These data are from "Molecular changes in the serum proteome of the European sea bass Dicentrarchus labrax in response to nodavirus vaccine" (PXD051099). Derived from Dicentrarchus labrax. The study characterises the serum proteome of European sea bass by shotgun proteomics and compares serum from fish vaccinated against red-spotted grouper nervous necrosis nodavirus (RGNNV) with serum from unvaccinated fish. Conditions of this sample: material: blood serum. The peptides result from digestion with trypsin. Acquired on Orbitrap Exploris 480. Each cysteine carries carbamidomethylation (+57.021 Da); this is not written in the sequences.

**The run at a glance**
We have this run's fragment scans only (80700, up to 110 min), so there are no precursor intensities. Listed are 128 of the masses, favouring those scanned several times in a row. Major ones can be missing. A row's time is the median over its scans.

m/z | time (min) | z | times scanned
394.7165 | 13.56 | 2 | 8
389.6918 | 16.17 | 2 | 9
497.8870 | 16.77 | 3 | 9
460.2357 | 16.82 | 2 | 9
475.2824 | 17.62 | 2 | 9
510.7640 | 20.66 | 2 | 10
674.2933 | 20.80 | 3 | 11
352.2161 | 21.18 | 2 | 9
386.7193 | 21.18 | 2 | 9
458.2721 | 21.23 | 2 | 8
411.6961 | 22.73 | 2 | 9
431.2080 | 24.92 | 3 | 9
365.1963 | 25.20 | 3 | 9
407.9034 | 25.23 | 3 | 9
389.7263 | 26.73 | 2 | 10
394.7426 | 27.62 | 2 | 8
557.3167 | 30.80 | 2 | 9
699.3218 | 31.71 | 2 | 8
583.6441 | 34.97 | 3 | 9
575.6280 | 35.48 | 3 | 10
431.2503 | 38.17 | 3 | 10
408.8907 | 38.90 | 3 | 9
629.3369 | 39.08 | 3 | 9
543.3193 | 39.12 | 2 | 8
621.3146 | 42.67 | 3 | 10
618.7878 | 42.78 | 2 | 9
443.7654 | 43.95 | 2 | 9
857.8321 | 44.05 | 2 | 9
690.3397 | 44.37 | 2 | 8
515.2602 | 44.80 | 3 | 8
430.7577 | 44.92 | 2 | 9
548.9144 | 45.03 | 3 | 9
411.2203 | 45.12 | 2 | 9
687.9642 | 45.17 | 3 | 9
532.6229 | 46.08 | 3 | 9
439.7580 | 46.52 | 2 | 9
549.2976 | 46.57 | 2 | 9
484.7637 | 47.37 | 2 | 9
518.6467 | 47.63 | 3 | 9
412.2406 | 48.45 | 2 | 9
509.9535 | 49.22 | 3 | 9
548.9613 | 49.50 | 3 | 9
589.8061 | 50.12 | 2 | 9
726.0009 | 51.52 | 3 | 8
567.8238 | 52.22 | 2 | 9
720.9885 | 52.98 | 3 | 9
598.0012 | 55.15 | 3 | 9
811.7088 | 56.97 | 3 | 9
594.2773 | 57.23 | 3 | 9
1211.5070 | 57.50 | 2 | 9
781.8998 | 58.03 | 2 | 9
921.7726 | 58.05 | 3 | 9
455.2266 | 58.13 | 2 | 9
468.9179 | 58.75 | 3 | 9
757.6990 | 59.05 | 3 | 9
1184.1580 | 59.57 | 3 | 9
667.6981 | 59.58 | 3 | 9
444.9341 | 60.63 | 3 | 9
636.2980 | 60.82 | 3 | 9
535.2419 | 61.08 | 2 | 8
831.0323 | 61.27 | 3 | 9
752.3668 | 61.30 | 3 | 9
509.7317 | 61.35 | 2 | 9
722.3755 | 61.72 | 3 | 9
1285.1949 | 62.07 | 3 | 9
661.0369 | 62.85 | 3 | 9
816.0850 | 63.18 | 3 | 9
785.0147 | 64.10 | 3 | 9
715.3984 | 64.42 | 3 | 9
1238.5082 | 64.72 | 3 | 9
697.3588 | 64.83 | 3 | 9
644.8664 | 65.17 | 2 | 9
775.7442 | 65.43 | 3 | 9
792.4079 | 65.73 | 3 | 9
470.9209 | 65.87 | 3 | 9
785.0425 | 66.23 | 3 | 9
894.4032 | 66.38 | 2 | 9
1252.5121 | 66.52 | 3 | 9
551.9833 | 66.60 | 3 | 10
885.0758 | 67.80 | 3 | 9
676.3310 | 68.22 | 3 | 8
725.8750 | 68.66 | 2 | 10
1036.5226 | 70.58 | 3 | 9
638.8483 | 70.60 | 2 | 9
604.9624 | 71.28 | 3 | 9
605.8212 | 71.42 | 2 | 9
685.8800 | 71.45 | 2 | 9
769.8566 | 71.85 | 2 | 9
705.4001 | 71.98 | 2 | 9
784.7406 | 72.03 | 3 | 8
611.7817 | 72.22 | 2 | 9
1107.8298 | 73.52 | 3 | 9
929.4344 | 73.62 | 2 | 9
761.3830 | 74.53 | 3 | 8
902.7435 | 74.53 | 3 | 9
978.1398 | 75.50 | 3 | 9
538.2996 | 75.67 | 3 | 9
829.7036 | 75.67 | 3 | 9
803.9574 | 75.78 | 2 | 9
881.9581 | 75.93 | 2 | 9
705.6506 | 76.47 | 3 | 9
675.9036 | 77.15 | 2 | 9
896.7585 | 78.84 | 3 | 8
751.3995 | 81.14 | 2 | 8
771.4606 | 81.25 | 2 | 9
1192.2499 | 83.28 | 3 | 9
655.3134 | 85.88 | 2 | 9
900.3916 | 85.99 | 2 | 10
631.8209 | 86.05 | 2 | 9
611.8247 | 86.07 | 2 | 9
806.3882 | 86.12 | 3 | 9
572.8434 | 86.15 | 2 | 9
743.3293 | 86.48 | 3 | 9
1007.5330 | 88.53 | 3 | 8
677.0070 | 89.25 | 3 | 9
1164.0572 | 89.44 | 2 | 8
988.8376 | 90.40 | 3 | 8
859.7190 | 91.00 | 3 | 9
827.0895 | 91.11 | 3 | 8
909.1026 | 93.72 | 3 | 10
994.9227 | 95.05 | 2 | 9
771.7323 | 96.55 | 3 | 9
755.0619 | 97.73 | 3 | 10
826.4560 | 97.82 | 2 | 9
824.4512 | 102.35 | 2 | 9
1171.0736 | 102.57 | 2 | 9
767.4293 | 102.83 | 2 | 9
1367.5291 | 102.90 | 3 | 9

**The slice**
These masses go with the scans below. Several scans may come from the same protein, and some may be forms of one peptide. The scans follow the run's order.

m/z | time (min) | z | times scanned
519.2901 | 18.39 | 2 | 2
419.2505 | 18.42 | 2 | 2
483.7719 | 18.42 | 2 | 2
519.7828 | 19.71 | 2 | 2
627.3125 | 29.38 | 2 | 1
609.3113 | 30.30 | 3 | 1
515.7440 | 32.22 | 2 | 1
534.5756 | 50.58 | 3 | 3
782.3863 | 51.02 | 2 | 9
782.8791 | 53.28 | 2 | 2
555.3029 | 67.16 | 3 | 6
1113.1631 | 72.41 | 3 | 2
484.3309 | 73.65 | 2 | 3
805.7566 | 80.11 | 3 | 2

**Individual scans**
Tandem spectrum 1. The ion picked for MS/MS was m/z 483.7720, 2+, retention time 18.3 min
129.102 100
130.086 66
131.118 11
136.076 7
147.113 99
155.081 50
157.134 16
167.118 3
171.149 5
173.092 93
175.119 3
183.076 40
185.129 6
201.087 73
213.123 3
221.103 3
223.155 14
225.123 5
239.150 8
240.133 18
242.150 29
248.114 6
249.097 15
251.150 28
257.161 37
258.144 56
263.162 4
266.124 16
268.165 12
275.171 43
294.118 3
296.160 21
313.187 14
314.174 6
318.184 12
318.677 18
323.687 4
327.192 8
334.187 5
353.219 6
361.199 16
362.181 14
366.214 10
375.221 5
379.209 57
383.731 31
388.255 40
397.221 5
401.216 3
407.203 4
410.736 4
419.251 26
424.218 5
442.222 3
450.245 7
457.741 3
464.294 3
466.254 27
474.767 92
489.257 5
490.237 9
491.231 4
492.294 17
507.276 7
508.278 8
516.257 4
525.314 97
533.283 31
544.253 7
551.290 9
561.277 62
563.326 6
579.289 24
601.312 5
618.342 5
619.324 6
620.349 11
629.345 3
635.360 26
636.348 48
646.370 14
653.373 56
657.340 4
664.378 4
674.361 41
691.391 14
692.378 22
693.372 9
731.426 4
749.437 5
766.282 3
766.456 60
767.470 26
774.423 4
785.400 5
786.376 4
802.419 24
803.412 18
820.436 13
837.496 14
Ranked matches: {"EALQHIQK": "99%"}
Annotated peaks:
| m/z | ion |
|---|---|
| 129.102 | y1-H2O |
| 130.086 | y1-NH3 |
| 147.113 | y1 |
| 157.134 | int. AL-CO |
| 173.092 | a2 |
| 183.076 | b2-H2O |
| 185.129 | int. AL |
| 201.087 | b2 |
| 223.155 | int. HI-CO |
| 242.150 | int. LQ |
| 251.150 | int. HI |
| 257.161 | y2-H2O |
| 258.144 | y2-NH3 |
| 263.162 | y4++ |
| 266.124 | int. QH |
| 275.171 | y2 |
| 296.160 | b3-H2O |
| 313.187 | int. ALQ |
| 314.174 | b3 |
| 318.677 | y5-NH3++ |
| 327.192 | y5++ |
| 375.221 | y6-NH3++ |
| 379.209 | int. LQH |
| 383.731 | y6++ |
| 388.255 | y3 |
| 410.736 | y7-NH3++ |
| 419.251 | y7++ |
| 424.218 | b4-H2O |
| 450.245 | int. ALQH |
| 474.767 | p-H2O++ |
| 492.294 | int. LQHI |
| 525.314 | y4 |
| 551.290 | a5 |
| 561.277 | b5-H2O |
| 579.289 | b5 |
| 636.348 | y5-NH3 |
| 653.373 | y5 |
| 664.378 | a6 |
| 674.361 | b6-H2O |
| 692.378 | b6 |
| 749.437 | y6-NH3 |
| 766.456 | y6 |
| 802.419 | b7-H2O |
| 803.412 | b7-NH3 |
| 820.436 | b7 |
| 837.496 | y7 |

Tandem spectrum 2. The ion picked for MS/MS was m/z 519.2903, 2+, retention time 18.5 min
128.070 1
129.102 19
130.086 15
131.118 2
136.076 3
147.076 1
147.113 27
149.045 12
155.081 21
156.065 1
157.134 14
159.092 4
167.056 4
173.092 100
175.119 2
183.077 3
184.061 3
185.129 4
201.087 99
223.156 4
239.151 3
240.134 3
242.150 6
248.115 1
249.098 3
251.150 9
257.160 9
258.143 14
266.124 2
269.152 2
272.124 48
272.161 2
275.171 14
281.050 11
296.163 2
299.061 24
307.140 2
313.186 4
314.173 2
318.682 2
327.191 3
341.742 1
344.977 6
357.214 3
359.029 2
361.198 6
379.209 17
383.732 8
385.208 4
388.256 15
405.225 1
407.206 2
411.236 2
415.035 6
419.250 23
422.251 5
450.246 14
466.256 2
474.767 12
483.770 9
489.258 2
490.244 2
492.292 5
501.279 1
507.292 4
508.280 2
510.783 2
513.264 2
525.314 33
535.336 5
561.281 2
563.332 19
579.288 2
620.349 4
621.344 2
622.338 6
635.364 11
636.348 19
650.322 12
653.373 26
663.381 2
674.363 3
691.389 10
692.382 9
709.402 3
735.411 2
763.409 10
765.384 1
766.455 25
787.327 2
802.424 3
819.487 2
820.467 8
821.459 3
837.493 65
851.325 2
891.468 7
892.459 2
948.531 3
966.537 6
Compared with scan 1, the neutral mass is about 71.04 Da heavier. Recurring here: that scan's y3, y4, y5, y5++, y6, y6++, y7 and y7++. Shifted by that mass: scan 1's b2 to 272.124 (b3 here), b3 to 385.208 (b4 here), b5 to 650.322 (b6 here), b6 to 763.409 (b7 here), b7 to 891.468 (b8 here).
Ranked matches: {"AEALQHIQK": "99%"}
Annotated peaks:
| m/z | ion |
|---|---|
| 129.102 | y1-H2O |
| 130.086 | y1-NH3 |
| 147.113 | y1 |
| 157.134 | int. AL-CO |
| 173.092 | a2 |
| 183.077 | b2-H2O |
| 185.129 | int. AL |
| 201.087 | b2 |
| 223.156 | int. HI-CO |
| 242.150 | int. LQ |
| 251.150 | int. HI |
| 257.160 | y2-H2O |
| 258.143 | y2-NH3 |
| 266.124 | int. QH |
| 272.124 | b3 |
| 275.171 | y2 |
| 313.186 | int. ALQ |
| 314.173 | int. EAL |
| 327.191 | y5++ |
| 357.214 | a4 |
| 379.209 | int. LQH |
| 383.732 | y6++ |
| 385.208 | b4 |
| 388.256 | y3 |
| 419.250 | y7++ |
| 450.246 | int. ALQH |
| 474.767 | y8-H2O++ |
| 483.770 | y8++ |
| 492.292 | int. LQHI |
| 513.264 | b5 |
| 525.314 | y4 |
| 636.348 | y5-NH3 |
| 650.322 | b6 |
| 653.373 | y5 |
| 735.411 | a7 |
| 763.409 | b7 |
| 766.455 | y6 |
| 820.467 | y7-NH3 |
| 837.493 | y7 |
| 891.468 | b8 |
| 948.531 | y8-H2O |
| 966.537 | y8 |

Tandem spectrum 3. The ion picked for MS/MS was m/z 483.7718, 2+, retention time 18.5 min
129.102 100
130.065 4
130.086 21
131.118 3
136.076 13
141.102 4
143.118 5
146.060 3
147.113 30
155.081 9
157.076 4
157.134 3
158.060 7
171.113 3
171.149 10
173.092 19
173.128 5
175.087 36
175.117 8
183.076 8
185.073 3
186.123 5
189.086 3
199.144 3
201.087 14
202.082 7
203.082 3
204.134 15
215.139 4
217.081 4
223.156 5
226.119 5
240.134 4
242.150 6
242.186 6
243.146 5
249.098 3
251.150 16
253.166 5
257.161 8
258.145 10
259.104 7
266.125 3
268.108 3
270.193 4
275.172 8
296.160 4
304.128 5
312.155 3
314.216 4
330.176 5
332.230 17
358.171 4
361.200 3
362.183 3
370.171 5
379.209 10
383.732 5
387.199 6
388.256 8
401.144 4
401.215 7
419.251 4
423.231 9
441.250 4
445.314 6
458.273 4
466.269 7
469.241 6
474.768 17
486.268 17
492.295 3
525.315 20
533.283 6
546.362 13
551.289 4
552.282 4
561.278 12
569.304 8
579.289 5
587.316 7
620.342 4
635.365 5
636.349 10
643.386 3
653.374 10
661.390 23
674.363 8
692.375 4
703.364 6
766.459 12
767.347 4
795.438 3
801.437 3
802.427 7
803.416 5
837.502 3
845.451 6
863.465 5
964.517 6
The same precursor as scan 1 and at about the same time. The peaks in common include scan 1's y2, y3, y4, y5, y6, y6++, y7 and y7++.
Ranked matches: {"EALQHIQK": "99%"}
Annotated peaks:
| m/z | ion |
|---|---|
| 129.102 | y1-H2O |
| 130.086 | y1-NH3 |
| 147.113 | y1 |
| 173.092 | a2 |
| 183.076 | b2-H2O |
| 201.087 | b2 |
| 257.161 | y2-H2O |
| 258.145 | y2-NH3 |
| 275.172 | y2 |
| 296.160 | b3-H2O |
| 379.209 | int. LQH |
| 383.732 | y6++ |
| 388.256 | y3 |
| 419.251 | y7++ |
| 474.768 | p-H2O++ |
| 492.295 | int. LQHI |
| 525.315 | y4 |
| 561.278 | b5-H2O |
| 579.289 | b5 |
| 636.349 | y5-NH3 |
| 653.374 | y5 |
| 674.363 | b6-H2O |
| 692.375 | b6 |
| 766.459 | y6 |
| 802.427 | b7-H2O |
| 837.502 | y7 |

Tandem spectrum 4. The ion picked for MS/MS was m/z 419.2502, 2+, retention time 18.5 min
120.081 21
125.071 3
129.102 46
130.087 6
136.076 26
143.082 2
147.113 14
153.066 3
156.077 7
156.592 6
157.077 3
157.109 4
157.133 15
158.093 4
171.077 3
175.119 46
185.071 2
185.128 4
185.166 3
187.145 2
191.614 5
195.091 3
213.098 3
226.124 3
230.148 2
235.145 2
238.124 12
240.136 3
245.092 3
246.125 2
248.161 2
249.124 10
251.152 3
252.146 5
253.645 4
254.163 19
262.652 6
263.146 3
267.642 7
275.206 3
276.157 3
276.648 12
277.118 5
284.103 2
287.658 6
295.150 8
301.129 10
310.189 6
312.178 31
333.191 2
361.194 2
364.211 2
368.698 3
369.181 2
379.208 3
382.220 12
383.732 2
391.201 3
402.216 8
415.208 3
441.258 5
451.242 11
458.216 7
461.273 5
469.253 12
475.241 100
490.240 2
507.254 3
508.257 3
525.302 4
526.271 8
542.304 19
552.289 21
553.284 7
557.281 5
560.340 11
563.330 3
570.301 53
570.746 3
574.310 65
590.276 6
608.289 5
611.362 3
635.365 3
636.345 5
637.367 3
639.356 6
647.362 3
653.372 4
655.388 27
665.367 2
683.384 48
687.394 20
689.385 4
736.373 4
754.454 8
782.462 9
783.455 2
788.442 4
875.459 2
Ranked matches: {"ALQHIQK": "40%", "another sequence or form": "60%"}
Annotated peaks:
| m/z | ion |
|---|---|
| 129.102 | y1-H2O |
| 130.087 | y1-NH3 |
| 147.113 | y1 |
| 157.133 | a2 |
| 185.128 | b2 |
| 383.732 | y6++ |
| 563.330 | b5 |
| 636.345 | y5-NH3 |
| 653.372 | y5 |

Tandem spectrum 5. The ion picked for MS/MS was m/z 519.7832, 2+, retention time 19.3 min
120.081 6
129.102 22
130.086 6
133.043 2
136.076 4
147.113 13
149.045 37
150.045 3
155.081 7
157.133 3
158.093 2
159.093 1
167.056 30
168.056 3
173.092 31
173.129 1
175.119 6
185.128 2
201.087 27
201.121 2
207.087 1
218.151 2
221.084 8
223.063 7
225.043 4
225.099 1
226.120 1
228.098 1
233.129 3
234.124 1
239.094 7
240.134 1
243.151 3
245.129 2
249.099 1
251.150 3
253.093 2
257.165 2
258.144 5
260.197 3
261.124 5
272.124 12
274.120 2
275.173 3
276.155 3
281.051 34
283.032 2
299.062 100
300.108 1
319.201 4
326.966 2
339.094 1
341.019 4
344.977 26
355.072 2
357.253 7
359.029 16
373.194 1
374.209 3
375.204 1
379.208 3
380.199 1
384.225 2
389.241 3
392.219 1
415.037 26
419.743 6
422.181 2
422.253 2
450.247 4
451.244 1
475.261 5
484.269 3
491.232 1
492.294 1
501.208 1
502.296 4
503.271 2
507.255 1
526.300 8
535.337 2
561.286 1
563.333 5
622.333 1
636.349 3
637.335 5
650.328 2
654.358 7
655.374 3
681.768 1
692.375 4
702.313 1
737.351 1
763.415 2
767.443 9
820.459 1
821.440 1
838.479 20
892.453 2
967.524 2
Compared with scan 2, this peptide measures about 0.99 Da heavier. The peaks in common include scan 2's b2, b3, b6, b7 and y1. Shifted by that mass: scan 2's b8 to 892.453, y2 to 276.155, y3 to 389.241, y4 to 526.300, y5 to 654.358.
Ranked matches: {"AEALQHIQ(+0.98)K": "98%"}
Annotated peaks:
| m/z | ion |
|---|---|
| 129.102 | y1-H2O |
| 130.086 | y1-NH3 |
| 147.113 | y1 |
| 173.092 | a2 |
| 201.087 | b2 |
| 258.144 | y2-H2O |
| 272.124 | b3 |
| 276.155 | y2 |
| 379.208 | int. LQH |
| 384.225 | y6++ |
| 389.241 | y3 |
| 419.743 | y7++ |
| 450.247 | int. ALQH |
| 475.261 | y8-H2O++ |
| 484.269 | y8++ |
| 492.294 | int. LQHI |
| 526.300 | y4 |
| 622.333 | a6 |
| 637.335 | y5-NH3 |
| 650.328 | b6 |
| 654.358 | y5 |
| 763.415 | b7 |
| 767.443 | y6 |
| 838.479 | y7 |
| 892.453 | b8 |
| 967.524 | y8 |

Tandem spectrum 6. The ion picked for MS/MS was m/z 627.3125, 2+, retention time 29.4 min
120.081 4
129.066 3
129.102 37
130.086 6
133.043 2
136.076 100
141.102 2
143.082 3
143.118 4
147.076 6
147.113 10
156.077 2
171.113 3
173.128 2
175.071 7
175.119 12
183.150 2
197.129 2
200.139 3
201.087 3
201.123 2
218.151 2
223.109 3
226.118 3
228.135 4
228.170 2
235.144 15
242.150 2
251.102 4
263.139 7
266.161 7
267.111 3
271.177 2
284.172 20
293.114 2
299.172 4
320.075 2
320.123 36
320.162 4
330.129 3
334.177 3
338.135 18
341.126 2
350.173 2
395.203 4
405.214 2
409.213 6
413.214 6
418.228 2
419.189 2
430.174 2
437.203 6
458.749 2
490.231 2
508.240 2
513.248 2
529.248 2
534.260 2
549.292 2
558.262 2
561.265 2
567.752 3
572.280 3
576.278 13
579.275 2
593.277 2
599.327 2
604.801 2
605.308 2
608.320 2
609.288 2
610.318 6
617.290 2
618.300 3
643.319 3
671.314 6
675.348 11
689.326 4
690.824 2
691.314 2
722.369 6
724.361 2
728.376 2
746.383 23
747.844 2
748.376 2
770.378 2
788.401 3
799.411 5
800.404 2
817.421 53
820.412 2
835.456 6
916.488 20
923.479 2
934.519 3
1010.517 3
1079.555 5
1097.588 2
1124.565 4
Ranked matches: {"SSYVAAVYEHK": "99%"}
Annotated peaks:
| m/z | ion |
|---|---|
| 129.102 | y1-H2O |
| 130.086 | y1-NH3 |
| 136.076 | immonium Y |
| 143.082 | int. AA |
| 143.118 | int. VA-CO |
| 147.076 | a2 |
| 147.113 | y1 |
| 171.113 | int. VA |
| 175.071 | b2 |
| 223.109 | int. SY-CO |
| 235.144 | int. YV-CO |
| 242.150 | int. VAA |
| 251.102 | int. SY |
| 263.139 | int. YV |
| 266.161 | y2-H2O |
| 267.111 | int. EH |
| 284.172 | y2 |
| 293.114 | int. YE |
| 320.123 | b3-H2O |
| 334.177 | int. YVA |
| 338.135 | b3 |
| 350.173 | int. SYV |
| 395.203 | y3-H2O |
| 405.214 | int. YVAA |
| 409.213 | y7++ |
| 413.214 | y3 |
| 419.189 | b4-H2O |
| 430.174 | int. YEH |
| 437.203 | b4 |
| 458.749 | y8++ |
| 490.231 | b5-H2O |
| 508.240 | b5 |
| 558.262 | y4-H2O |
| 561.265 | b6-H2O |
| 576.278 | y4 |
| 579.275 | b6 |
| 675.348 | y5 |
| 728.376 | y6-H2O |
| 746.383 | y6 |
| 799.411 | y7-H2O |
| 817.421 | y7 |
| 916.488 | y8 |
| 1079.555 | y9 |

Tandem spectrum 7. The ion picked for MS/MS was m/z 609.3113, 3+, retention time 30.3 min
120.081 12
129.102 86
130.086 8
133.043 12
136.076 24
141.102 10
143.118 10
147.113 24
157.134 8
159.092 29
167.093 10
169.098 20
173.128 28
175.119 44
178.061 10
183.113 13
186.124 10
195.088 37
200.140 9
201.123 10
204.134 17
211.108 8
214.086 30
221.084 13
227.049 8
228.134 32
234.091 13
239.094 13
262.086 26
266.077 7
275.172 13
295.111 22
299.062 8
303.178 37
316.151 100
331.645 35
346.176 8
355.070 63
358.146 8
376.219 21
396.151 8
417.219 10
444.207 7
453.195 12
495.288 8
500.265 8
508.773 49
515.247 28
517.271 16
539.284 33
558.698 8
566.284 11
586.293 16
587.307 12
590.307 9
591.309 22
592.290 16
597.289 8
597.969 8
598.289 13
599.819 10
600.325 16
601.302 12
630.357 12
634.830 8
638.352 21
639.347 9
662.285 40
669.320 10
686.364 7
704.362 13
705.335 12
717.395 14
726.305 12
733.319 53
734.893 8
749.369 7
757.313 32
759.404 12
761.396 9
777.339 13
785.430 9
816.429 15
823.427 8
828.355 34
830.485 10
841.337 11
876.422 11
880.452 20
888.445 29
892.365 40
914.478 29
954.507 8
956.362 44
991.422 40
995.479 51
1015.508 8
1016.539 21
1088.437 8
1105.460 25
Ranked matches: {"GHYTVGKEHIDSVLDR": "90%"}
Annotated peaks:
| m/z | ion |
|---|---|
| 136.076 | immonium Y |
| 167.093 | a2 |
| 175.119 | y1 |
| 195.088 | b2 |
| 358.146 | b3 |
| 590.307 | y15+++ |
| 597.289 | b6-H2O |
| 634.830 | y11++ |
| 704.362 | y6 |
| 734.893 | y13++ |
| 816.429 | y14++ |
| 876.422 | y15-NH3++ |
| 954.507 | y8 |
Likely also present: KEADAM(+15.99)AVDGGQVYTAGK (3+), giving y1 147.113, y2 204.134, y3 275.172, y4 376.219, b4 444.207, b5 515.247, y5 539.284, y6 638.352, b6 662.285, b7 733.319, y8 823.427, y9 880.452, y10 995.479

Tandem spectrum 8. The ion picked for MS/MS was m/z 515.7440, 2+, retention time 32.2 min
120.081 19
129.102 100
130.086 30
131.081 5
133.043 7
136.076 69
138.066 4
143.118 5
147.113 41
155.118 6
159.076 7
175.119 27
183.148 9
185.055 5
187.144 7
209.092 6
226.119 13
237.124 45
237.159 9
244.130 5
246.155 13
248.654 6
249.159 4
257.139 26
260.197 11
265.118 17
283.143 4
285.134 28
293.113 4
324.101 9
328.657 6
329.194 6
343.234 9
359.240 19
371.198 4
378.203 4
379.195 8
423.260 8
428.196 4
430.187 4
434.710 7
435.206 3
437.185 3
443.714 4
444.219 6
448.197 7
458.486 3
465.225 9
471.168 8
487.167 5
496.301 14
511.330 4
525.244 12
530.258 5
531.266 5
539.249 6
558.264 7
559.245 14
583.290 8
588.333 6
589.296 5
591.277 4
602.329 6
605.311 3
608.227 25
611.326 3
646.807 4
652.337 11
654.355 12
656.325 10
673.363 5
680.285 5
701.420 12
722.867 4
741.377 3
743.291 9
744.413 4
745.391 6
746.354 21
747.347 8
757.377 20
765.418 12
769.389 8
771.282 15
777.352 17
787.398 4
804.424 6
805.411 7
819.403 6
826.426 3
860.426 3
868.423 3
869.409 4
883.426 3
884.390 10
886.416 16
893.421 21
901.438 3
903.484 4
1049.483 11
Ranked matches: {"HFYCYLK": "99%"}
Annotated peaks:
| m/z | ion |
|---|---|
| 120.081 | immonium F |
| 129.102 | y1-H2O |
| 130.086 | y1-NH3 |
| 133.043 | immonium C(cam) |
| 136.076 | immonium Y |
| 147.113 | y1 |
| 257.139 | a2 |
| 260.197 | y2 |
| 285.134 | b2 |
| 423.260 | y3 |
| 430.187 | b3-H2O |
| 437.185 | int. CYL |
| 448.197 | b3 |
| 471.168 | int. FYC |
| 487.167 | int. YCY |
| 583.290 | y4 |
| 608.227 | b4 |
| 746.354 | y5 |
| 893.421 | y6 |
Likely also present: TYLIM(+15.99)GTSK (2+), giving b2 265.118, b3 378.203, y5 539.249, y6 652.337, y7 765.418, b8 883.426

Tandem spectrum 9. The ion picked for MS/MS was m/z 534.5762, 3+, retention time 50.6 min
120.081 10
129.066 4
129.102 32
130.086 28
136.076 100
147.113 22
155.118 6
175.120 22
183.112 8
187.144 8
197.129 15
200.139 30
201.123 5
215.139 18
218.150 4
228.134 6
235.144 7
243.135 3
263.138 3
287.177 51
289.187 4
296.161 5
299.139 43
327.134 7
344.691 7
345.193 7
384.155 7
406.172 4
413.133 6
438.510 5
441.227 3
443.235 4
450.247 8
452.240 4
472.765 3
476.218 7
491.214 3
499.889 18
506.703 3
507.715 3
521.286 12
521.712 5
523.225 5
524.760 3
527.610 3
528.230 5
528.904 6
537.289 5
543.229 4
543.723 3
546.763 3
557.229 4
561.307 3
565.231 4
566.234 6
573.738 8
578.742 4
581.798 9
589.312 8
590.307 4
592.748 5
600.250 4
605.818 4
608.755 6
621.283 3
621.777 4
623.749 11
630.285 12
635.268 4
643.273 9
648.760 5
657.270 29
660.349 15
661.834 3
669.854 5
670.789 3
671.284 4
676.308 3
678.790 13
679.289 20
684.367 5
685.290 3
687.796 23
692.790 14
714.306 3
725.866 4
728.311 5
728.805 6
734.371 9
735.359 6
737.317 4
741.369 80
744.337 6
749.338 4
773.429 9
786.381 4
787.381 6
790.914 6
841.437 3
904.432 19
Ranked matches: {"NLDIYEQQAAEAAK, carrying a calcium ion in place of two protons (+37.947 Da) at an undetermined site": "90%"}
Annotated peaks:
| m/z | ion |
|---|---|
| 129.102 | y1-H2O |
| 130.086 | y1-NH3 |
| 136.076 | immonium Y |
| 147.113 | y1 |
| 200.139 | a2 |
| 201.123 | y2-NH3 |
| 218.150 | y2 |
| 228.134 | b2 |
| 289.187 | y3 |
| 528.904 | p-NH3+++ |
| 565.231 | y10-NH3++ |
| 573.738 | y10++ |
| 621.283 | y11-H2O++ |
| 621.777 | y11-NH3++ |
| 630.285 | y11++ |
| 678.790 | y12-H2O++ |
| 679.289 | y12-NH3++ |
| 687.796 | y12++ |
| 744.337 | y13++ |

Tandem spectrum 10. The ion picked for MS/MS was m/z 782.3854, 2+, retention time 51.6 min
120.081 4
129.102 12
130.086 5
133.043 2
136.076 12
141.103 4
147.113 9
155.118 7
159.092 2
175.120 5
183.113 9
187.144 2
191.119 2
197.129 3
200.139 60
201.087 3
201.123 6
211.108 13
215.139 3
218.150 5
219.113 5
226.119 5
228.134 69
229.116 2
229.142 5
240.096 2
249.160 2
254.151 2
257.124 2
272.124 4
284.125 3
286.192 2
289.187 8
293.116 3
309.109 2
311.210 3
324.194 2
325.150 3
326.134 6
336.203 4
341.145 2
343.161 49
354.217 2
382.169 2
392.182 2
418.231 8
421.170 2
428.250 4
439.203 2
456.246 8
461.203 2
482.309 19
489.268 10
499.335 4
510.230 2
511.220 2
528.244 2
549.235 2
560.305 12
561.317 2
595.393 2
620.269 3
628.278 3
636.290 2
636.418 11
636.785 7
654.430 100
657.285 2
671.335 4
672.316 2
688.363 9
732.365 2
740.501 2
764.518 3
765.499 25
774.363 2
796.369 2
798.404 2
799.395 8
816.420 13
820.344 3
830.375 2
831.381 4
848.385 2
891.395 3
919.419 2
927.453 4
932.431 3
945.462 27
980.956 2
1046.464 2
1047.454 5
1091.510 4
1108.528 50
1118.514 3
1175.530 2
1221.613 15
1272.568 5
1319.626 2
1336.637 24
Against scan 9, this peptide measures about 37.95 Da lighter. The peaks in common include scan 9's b2, y1, y2 and y3.
Ranked matches: {"NLDIYEQQAAEAAK": "99%"}
Annotated peaks:
| m/z | ion |
|---|---|
| 129.102 | y1-H2O |
| 130.086 | y1-NH3 |
| 136.076 | immonium Y |
| 147.113 | y1 |
| 200.139 | a2 |
| 201.087 | int. AE |
| 201.123 | y2-NH3 |
| 211.108 | b2-NH3 |
| 218.150 | y2 |
| 228.134 | b2 |
| 229.116 | int. LD |
| 257.124 | int. QQ |
| 272.124 | int. AAE |
| 289.187 | y3 |
| 293.116 | int. YE |
| 325.150 | b3-H2O |
| 326.134 | b3-NH3 |
| 343.161 | b3 |
| 392.182 | int. DIY |
| 418.231 | y4 |
| 421.170 | int. YEQ |
| 428.250 | a4 |
| 456.246 | b4 |
| 489.268 | y5 |
| 549.235 | int. YEQQ |
| 560.305 | y6 |
| 671.335 | y7-NH3 |
| 688.363 | y7 |
| 798.404 | y8-H2O |
| 799.395 | y8-NH3 |
| 816.420 | y8 |
| 927.453 | y9-H2O |
| 945.462 | y9 |
| 1091.510 | y10-NH3 |
| 1108.528 | y10 |
| 1221.613 | y11 |
| 1336.637 | y12 |

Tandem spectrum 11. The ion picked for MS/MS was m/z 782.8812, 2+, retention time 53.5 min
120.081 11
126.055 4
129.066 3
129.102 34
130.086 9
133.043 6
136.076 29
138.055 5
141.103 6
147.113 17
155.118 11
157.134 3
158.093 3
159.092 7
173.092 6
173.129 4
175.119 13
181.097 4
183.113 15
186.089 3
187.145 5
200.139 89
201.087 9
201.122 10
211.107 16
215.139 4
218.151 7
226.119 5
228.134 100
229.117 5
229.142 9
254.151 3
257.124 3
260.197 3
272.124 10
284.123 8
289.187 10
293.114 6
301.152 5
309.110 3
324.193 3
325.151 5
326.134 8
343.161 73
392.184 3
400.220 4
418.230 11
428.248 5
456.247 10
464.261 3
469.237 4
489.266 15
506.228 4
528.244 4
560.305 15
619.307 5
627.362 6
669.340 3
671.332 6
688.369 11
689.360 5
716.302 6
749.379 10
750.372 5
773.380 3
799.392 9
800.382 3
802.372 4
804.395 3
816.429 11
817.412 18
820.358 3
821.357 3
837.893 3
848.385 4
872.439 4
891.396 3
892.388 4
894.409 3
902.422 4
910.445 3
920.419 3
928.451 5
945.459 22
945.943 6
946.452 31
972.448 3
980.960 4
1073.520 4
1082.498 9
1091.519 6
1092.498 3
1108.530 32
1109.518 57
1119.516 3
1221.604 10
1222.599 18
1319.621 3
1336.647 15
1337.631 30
Compared with scan 10, the neutral mass is about 0.99 Da heavier. Shared peaks include that scan's b4, y1, y2, y3, y4, y5, y6 and y7. Shifted by that mass: scan 10's y8 to 817.412, y9 to 946.452, y10 to 1109.518, y11 to 1222.599, y12 to 1337.631.
Ranked matches: {"NLDIYEQ(+0.98)QAAEAAK": "70%", "NLDIYEQQ(+0.98)AAEAAK": "30%"}
Localization is not certain.
Annotated peaks for the first candidate:
| m/z | ion |
|---|---|
| 129.102 | y1-H2O |
| 130.086 | y1-NH3 |
| 136.076 | immonium Y |
| 147.113 | y1 |
| 173.092 | int. AE-CO |
| 200.139 | a2 |
| 201.087 | int. AE |
| 201.122 | y2-NH3 |
| 211.107 | b2-NH3 |
| 218.151 | y2 |
| 228.134 | b2 |
| 229.117 | int. LD |
| 272.124 | int. AAE |
| 289.187 | y3 |
| 293.114 | int. YE |
| 325.151 | b3-H2O |
| 326.134 | b3-NH3 |
| 343.161 | b3 |
| 392.184 | int. DIY |
| 400.220 | y4-H2O |
| 418.230 | y4 |
| 428.248 | a4 |
| 456.247 | b4 |
| 489.266 | y5 |
| 560.305 | y6 |
| 619.307 | b5 |
| 671.332 | y7-NH3 |
| 688.369 | y7 |
| 799.392 | y8-H2O |
| 800.382 | y8-NH3 |
| 817.412 | y8 |
| 928.451 | y9-H2O |
| 946.452 | y9 |
| 1091.519 | y10-H2O |
| 1092.498 | y10-NH3 |
| 1109.518 | y10 |
| 1222.599 | y11 |
| 1319.621 | y12-H2O |
| 1337.631 | y12 |

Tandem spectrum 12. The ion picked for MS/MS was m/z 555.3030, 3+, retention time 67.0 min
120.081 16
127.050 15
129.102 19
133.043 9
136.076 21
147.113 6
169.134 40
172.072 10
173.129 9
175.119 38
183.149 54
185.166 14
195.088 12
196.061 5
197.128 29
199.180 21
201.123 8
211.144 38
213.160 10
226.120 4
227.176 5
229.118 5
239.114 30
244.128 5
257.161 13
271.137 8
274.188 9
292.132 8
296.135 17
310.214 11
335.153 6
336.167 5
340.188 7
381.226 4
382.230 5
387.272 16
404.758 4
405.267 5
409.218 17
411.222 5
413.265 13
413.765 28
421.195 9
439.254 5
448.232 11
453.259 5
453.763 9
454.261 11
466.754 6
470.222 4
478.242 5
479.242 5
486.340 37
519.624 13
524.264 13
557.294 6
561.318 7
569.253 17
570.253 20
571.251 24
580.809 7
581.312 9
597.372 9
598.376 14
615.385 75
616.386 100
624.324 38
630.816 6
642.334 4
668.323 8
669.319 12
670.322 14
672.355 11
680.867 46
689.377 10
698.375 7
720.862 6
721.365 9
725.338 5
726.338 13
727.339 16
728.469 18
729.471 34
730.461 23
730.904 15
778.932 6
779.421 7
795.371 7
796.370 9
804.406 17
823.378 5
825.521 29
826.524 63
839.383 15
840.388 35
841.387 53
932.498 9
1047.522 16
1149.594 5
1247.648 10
Ranked matches: not identified

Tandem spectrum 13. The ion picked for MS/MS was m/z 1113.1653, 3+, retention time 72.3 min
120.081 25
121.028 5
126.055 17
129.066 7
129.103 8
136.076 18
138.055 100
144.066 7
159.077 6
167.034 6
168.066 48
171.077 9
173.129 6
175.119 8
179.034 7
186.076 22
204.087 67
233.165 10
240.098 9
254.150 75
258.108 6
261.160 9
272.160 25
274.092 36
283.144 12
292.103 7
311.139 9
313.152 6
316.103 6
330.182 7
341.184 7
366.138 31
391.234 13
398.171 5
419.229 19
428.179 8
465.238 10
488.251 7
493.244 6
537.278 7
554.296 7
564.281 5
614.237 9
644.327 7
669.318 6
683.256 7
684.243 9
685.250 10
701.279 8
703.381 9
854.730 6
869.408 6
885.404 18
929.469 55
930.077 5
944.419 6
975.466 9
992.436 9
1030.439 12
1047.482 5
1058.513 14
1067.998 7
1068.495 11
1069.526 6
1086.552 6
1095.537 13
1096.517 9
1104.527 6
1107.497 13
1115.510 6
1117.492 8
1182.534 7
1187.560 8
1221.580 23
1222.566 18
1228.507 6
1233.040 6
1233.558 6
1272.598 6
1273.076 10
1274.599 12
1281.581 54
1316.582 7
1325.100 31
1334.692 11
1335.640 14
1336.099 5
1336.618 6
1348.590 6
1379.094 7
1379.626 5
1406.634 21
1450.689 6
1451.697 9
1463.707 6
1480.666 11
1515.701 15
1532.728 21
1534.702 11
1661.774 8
Ranked matches: unassigned

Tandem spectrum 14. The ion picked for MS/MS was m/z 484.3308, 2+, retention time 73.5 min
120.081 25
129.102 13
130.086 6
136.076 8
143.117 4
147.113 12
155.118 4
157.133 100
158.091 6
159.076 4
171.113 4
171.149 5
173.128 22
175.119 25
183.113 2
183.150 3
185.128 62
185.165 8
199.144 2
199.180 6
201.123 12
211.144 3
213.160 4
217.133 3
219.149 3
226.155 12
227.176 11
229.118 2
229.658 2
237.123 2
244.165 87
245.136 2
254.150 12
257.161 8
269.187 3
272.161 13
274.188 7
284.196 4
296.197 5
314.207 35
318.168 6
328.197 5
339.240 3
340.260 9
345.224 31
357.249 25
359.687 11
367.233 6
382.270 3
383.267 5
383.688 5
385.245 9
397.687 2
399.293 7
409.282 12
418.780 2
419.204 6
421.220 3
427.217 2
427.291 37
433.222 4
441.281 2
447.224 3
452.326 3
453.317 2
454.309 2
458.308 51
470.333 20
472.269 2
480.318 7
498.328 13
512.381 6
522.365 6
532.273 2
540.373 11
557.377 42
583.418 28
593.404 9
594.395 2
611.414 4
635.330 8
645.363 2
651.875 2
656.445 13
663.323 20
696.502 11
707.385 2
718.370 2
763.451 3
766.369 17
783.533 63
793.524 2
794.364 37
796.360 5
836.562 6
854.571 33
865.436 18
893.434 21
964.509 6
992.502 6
Ranked matches: {"TGLLLLPLK": "90%", "TGLLLLLPK": "5%"}
The peaks leave doubt about the order of one residue pair.
Annotated peaks for the first candidate:
| m/z | ion |
|---|---|
| 129.102 | y1-H2O |
| 130.086 | y1-NH3 |
| 147.113 | y1 |
| 159.076 | b2 |
| 244.165 | a3 |
| 254.150 | b3-H2O |
| 272.161 | b3 |
| 284.196 | int. GLL |
| 339.240 | y3-H2O |
| 340.260 | int. LLL |
| 357.249 | y3 |
| 367.233 | b4-H2O |
| 385.245 | b4 |
| 452.326 | y4-H2O |
| 470.333 | y4 |
| 480.318 | b5-H2O |
| 498.328 | b5 |
| 583.418 | y5 |
| 593.404 | b6-H2O |
| 611.414 | b6 |
| 696.502 | y6 |
Likely also present: FDRPFMVVIAVR (3+), giving y1 175.119, y2 274.188, y3 345.224, b3 419.204, y4 458.308, y5 557.377, y6 656.445, b5 663.323, b6 794.364, b7 893.434, b8 992.502

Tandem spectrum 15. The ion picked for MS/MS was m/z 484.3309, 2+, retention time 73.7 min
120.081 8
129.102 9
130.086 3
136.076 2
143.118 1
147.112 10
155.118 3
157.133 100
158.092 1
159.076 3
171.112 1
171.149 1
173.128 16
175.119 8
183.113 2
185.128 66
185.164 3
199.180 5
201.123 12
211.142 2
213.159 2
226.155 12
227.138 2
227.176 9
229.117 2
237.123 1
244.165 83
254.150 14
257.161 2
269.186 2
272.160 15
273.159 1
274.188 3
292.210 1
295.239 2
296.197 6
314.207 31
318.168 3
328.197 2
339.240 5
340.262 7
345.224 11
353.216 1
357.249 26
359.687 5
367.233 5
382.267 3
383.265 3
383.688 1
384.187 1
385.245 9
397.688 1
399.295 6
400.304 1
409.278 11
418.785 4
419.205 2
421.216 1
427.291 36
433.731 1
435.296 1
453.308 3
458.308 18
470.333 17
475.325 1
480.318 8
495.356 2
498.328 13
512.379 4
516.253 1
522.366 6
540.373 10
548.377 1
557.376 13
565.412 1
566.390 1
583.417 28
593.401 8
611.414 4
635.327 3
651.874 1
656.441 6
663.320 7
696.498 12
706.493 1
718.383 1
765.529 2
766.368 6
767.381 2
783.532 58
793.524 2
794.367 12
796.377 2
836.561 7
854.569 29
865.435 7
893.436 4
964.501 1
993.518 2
The same precursor as scan 14 and at about the same time. Shared peaks include scan 14's b4, b5, b6, y1, y3, y4, y5 and y6.
Ranked matches: {"TGLLLLPLK": "55%", "TGLLLLLPK": "40%"}
The peaks leave doubt about the order of one residue pair.
Annotated peaks for the first candidate:
| m/z | ion |
|---|---|
| 129.102 | y1-H2O |
| 130.086 | y1-NH3 |
| 147.112 | y1 |
| 159.076 | b2 |
| 244.165 | a3 |
| 254.150 | b3-H2O |
| 272.160 | b3 |
| 292.210 | y5++ |
| 339.240 | y3-H2O |
| 340.262 | int. LLL |
| 357.249 | y3 |
| 367.233 | b4-H2O |
| 385.245 | b4 |
| 453.308 | y4-NH3 |
| 470.333 | y4 |
| 475.325 | p-H2O++ |
| 480.318 | b5-H2O |
| 498.328 | b5 |
| 566.390 | y5-NH3 |
| 583.417 | y5 |
| 593.401 | b6-H2O |
| 611.414 | b6 |
| 696.498 | y6 |
Likely also present: FDRPFMVVIAVR (3+), giving y1 175.119, y2 274.188, y3 345.224, b3 419.205, y4 458.308, b4 516.253, y5 557.376, y6 656.441, b5 663.320, b6 794.367, b7 893.436

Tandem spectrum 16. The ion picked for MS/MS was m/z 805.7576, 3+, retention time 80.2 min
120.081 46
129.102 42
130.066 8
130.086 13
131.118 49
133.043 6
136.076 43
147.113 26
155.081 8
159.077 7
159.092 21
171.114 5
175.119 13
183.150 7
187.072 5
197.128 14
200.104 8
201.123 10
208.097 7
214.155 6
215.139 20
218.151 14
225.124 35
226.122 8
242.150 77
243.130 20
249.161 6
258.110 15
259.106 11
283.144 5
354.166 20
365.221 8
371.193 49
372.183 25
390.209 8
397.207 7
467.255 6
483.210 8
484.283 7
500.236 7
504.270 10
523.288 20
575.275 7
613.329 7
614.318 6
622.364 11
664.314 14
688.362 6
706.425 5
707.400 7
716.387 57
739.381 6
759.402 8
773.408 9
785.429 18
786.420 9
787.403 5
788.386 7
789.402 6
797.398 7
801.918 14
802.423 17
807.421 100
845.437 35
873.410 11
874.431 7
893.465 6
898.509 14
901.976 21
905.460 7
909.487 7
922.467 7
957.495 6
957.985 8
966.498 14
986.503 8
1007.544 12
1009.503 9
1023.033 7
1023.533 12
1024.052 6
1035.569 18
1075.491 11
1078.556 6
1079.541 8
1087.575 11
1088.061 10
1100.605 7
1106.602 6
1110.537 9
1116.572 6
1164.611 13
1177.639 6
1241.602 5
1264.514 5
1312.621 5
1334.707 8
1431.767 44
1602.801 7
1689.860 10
Ranked matches: {"LQELEISGNPGLEHLYVGTFAK": "75%", "another sequence or form": "25%"}
Annotated peaks:
| m/z | ion |
|---|---|
| 120.081 | immonium F |
| 129.102 | y1-H2O |
| 130.086 | y1-NH3 |
| 136.076 | immonium Y |
| 147.113 | y1 |
| 155.081 | int. PG |
| 159.077 | int. GT |
| 171.114 | int. GL |
| 201.123 | y2-NH3 |
| 214.155 | a2 |
| 218.151 | y2 |
| 225.124 | b2-NH3 |
| 242.150 | b2 |
| 258.110 | int. QE |
| 259.106 | int. SGN |
| 354.166 | b3-NH3 |
| 365.221 | y3 |
| 371.193 | b3 |
| 397.207 | int. PGLE |
| 467.255 | b4-NH3 |
| 484.283 | b4 |
| 500.236 | int. QELE |
| 523.288 | y5 |
| 613.329 | b5 |
| 622.364 | y6 |
| 716.387 | y13++ |
| 773.408 | y14++ |
| 785.429 | y7 |
| 801.918 | y15++ |
| 802.423 | y15++ isotope |
| 807.421 | b15-NH3++ |
| 845.437 | y16++ |
| 893.465 | y17-NH3++ |
| 898.509 | y8 |
| 901.976 | y17++ |
| 957.495 | y18-H2O++ |
| 957.985 | y18-NH3++ |
| 966.498 | y18++ |
| 1023.033 | y19++ |
| 1023.533 | y19++ isotope |
| 1035.569 | y9 |
| 1078.556 | y20-H2O++ |
| 1087.575 | y20++ |
| 1164.611 | y10 |
| 1334.707 | y12 |
| 1431.767 | y13 |
| 1689.860 | y16 |

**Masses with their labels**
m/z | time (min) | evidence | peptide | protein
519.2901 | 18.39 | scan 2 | AEALQHIQK | Biotinidase (A0A8C4ELY3)
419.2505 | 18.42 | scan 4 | ALQHIQK (only a guess) | Biotinidase (A0A8C4ELY3), if the peptide is right
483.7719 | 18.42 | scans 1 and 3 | EALQHIQK | Biotinidase (A0A8C4ELY3)
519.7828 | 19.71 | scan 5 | AEALQHIQ(+0.98)K | Biotinidase (A0A8C4ELY3)
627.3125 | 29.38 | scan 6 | SSYVAAVYEHK | Biotinidase (A0A8C4ELY3)
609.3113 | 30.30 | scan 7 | GHYTVGKEHIDSVLDR | a variant or close relative of Si:ch211-114n24.6 (A0A8C4HBE8)
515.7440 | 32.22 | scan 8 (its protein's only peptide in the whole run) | HFYCYLK | Apple domain-containing protein (A0A8C4NLS6) (rests on one peptide)
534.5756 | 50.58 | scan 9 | NLDIYEQQAAEAAK plus a calcium ion in place of two protons (+37.947 Da), site not determined | Biotinidase (A0A8C4ELY3)
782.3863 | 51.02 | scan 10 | NLDIYEQQAAEAAK | Biotinidase (A0A8C4ELY3)
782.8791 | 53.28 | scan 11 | NLDIYEQ(+0.98)QAAEAAK (site uncertain) | Biotinidase (A0A8C4ELY3)
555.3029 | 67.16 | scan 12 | not assigned | -
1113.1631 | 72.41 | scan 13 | not assigned | -
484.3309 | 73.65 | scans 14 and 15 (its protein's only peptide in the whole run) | TGLLLLPLK | Desmoplakin a (A0A8C4HWH1) (rests on one peptide)
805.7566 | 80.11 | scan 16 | LQELEISGNPGLEHLYVGTFAK (uncertain) | -

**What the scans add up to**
- Scans 1, 2, 3, 5, 6, 9, 10 and 11: 4 peptides of Biotinidase (A0A8C4ELY3). These scans cover residues 47-57 and 69-91 of its 537 residues. Scan 4 may belong here too.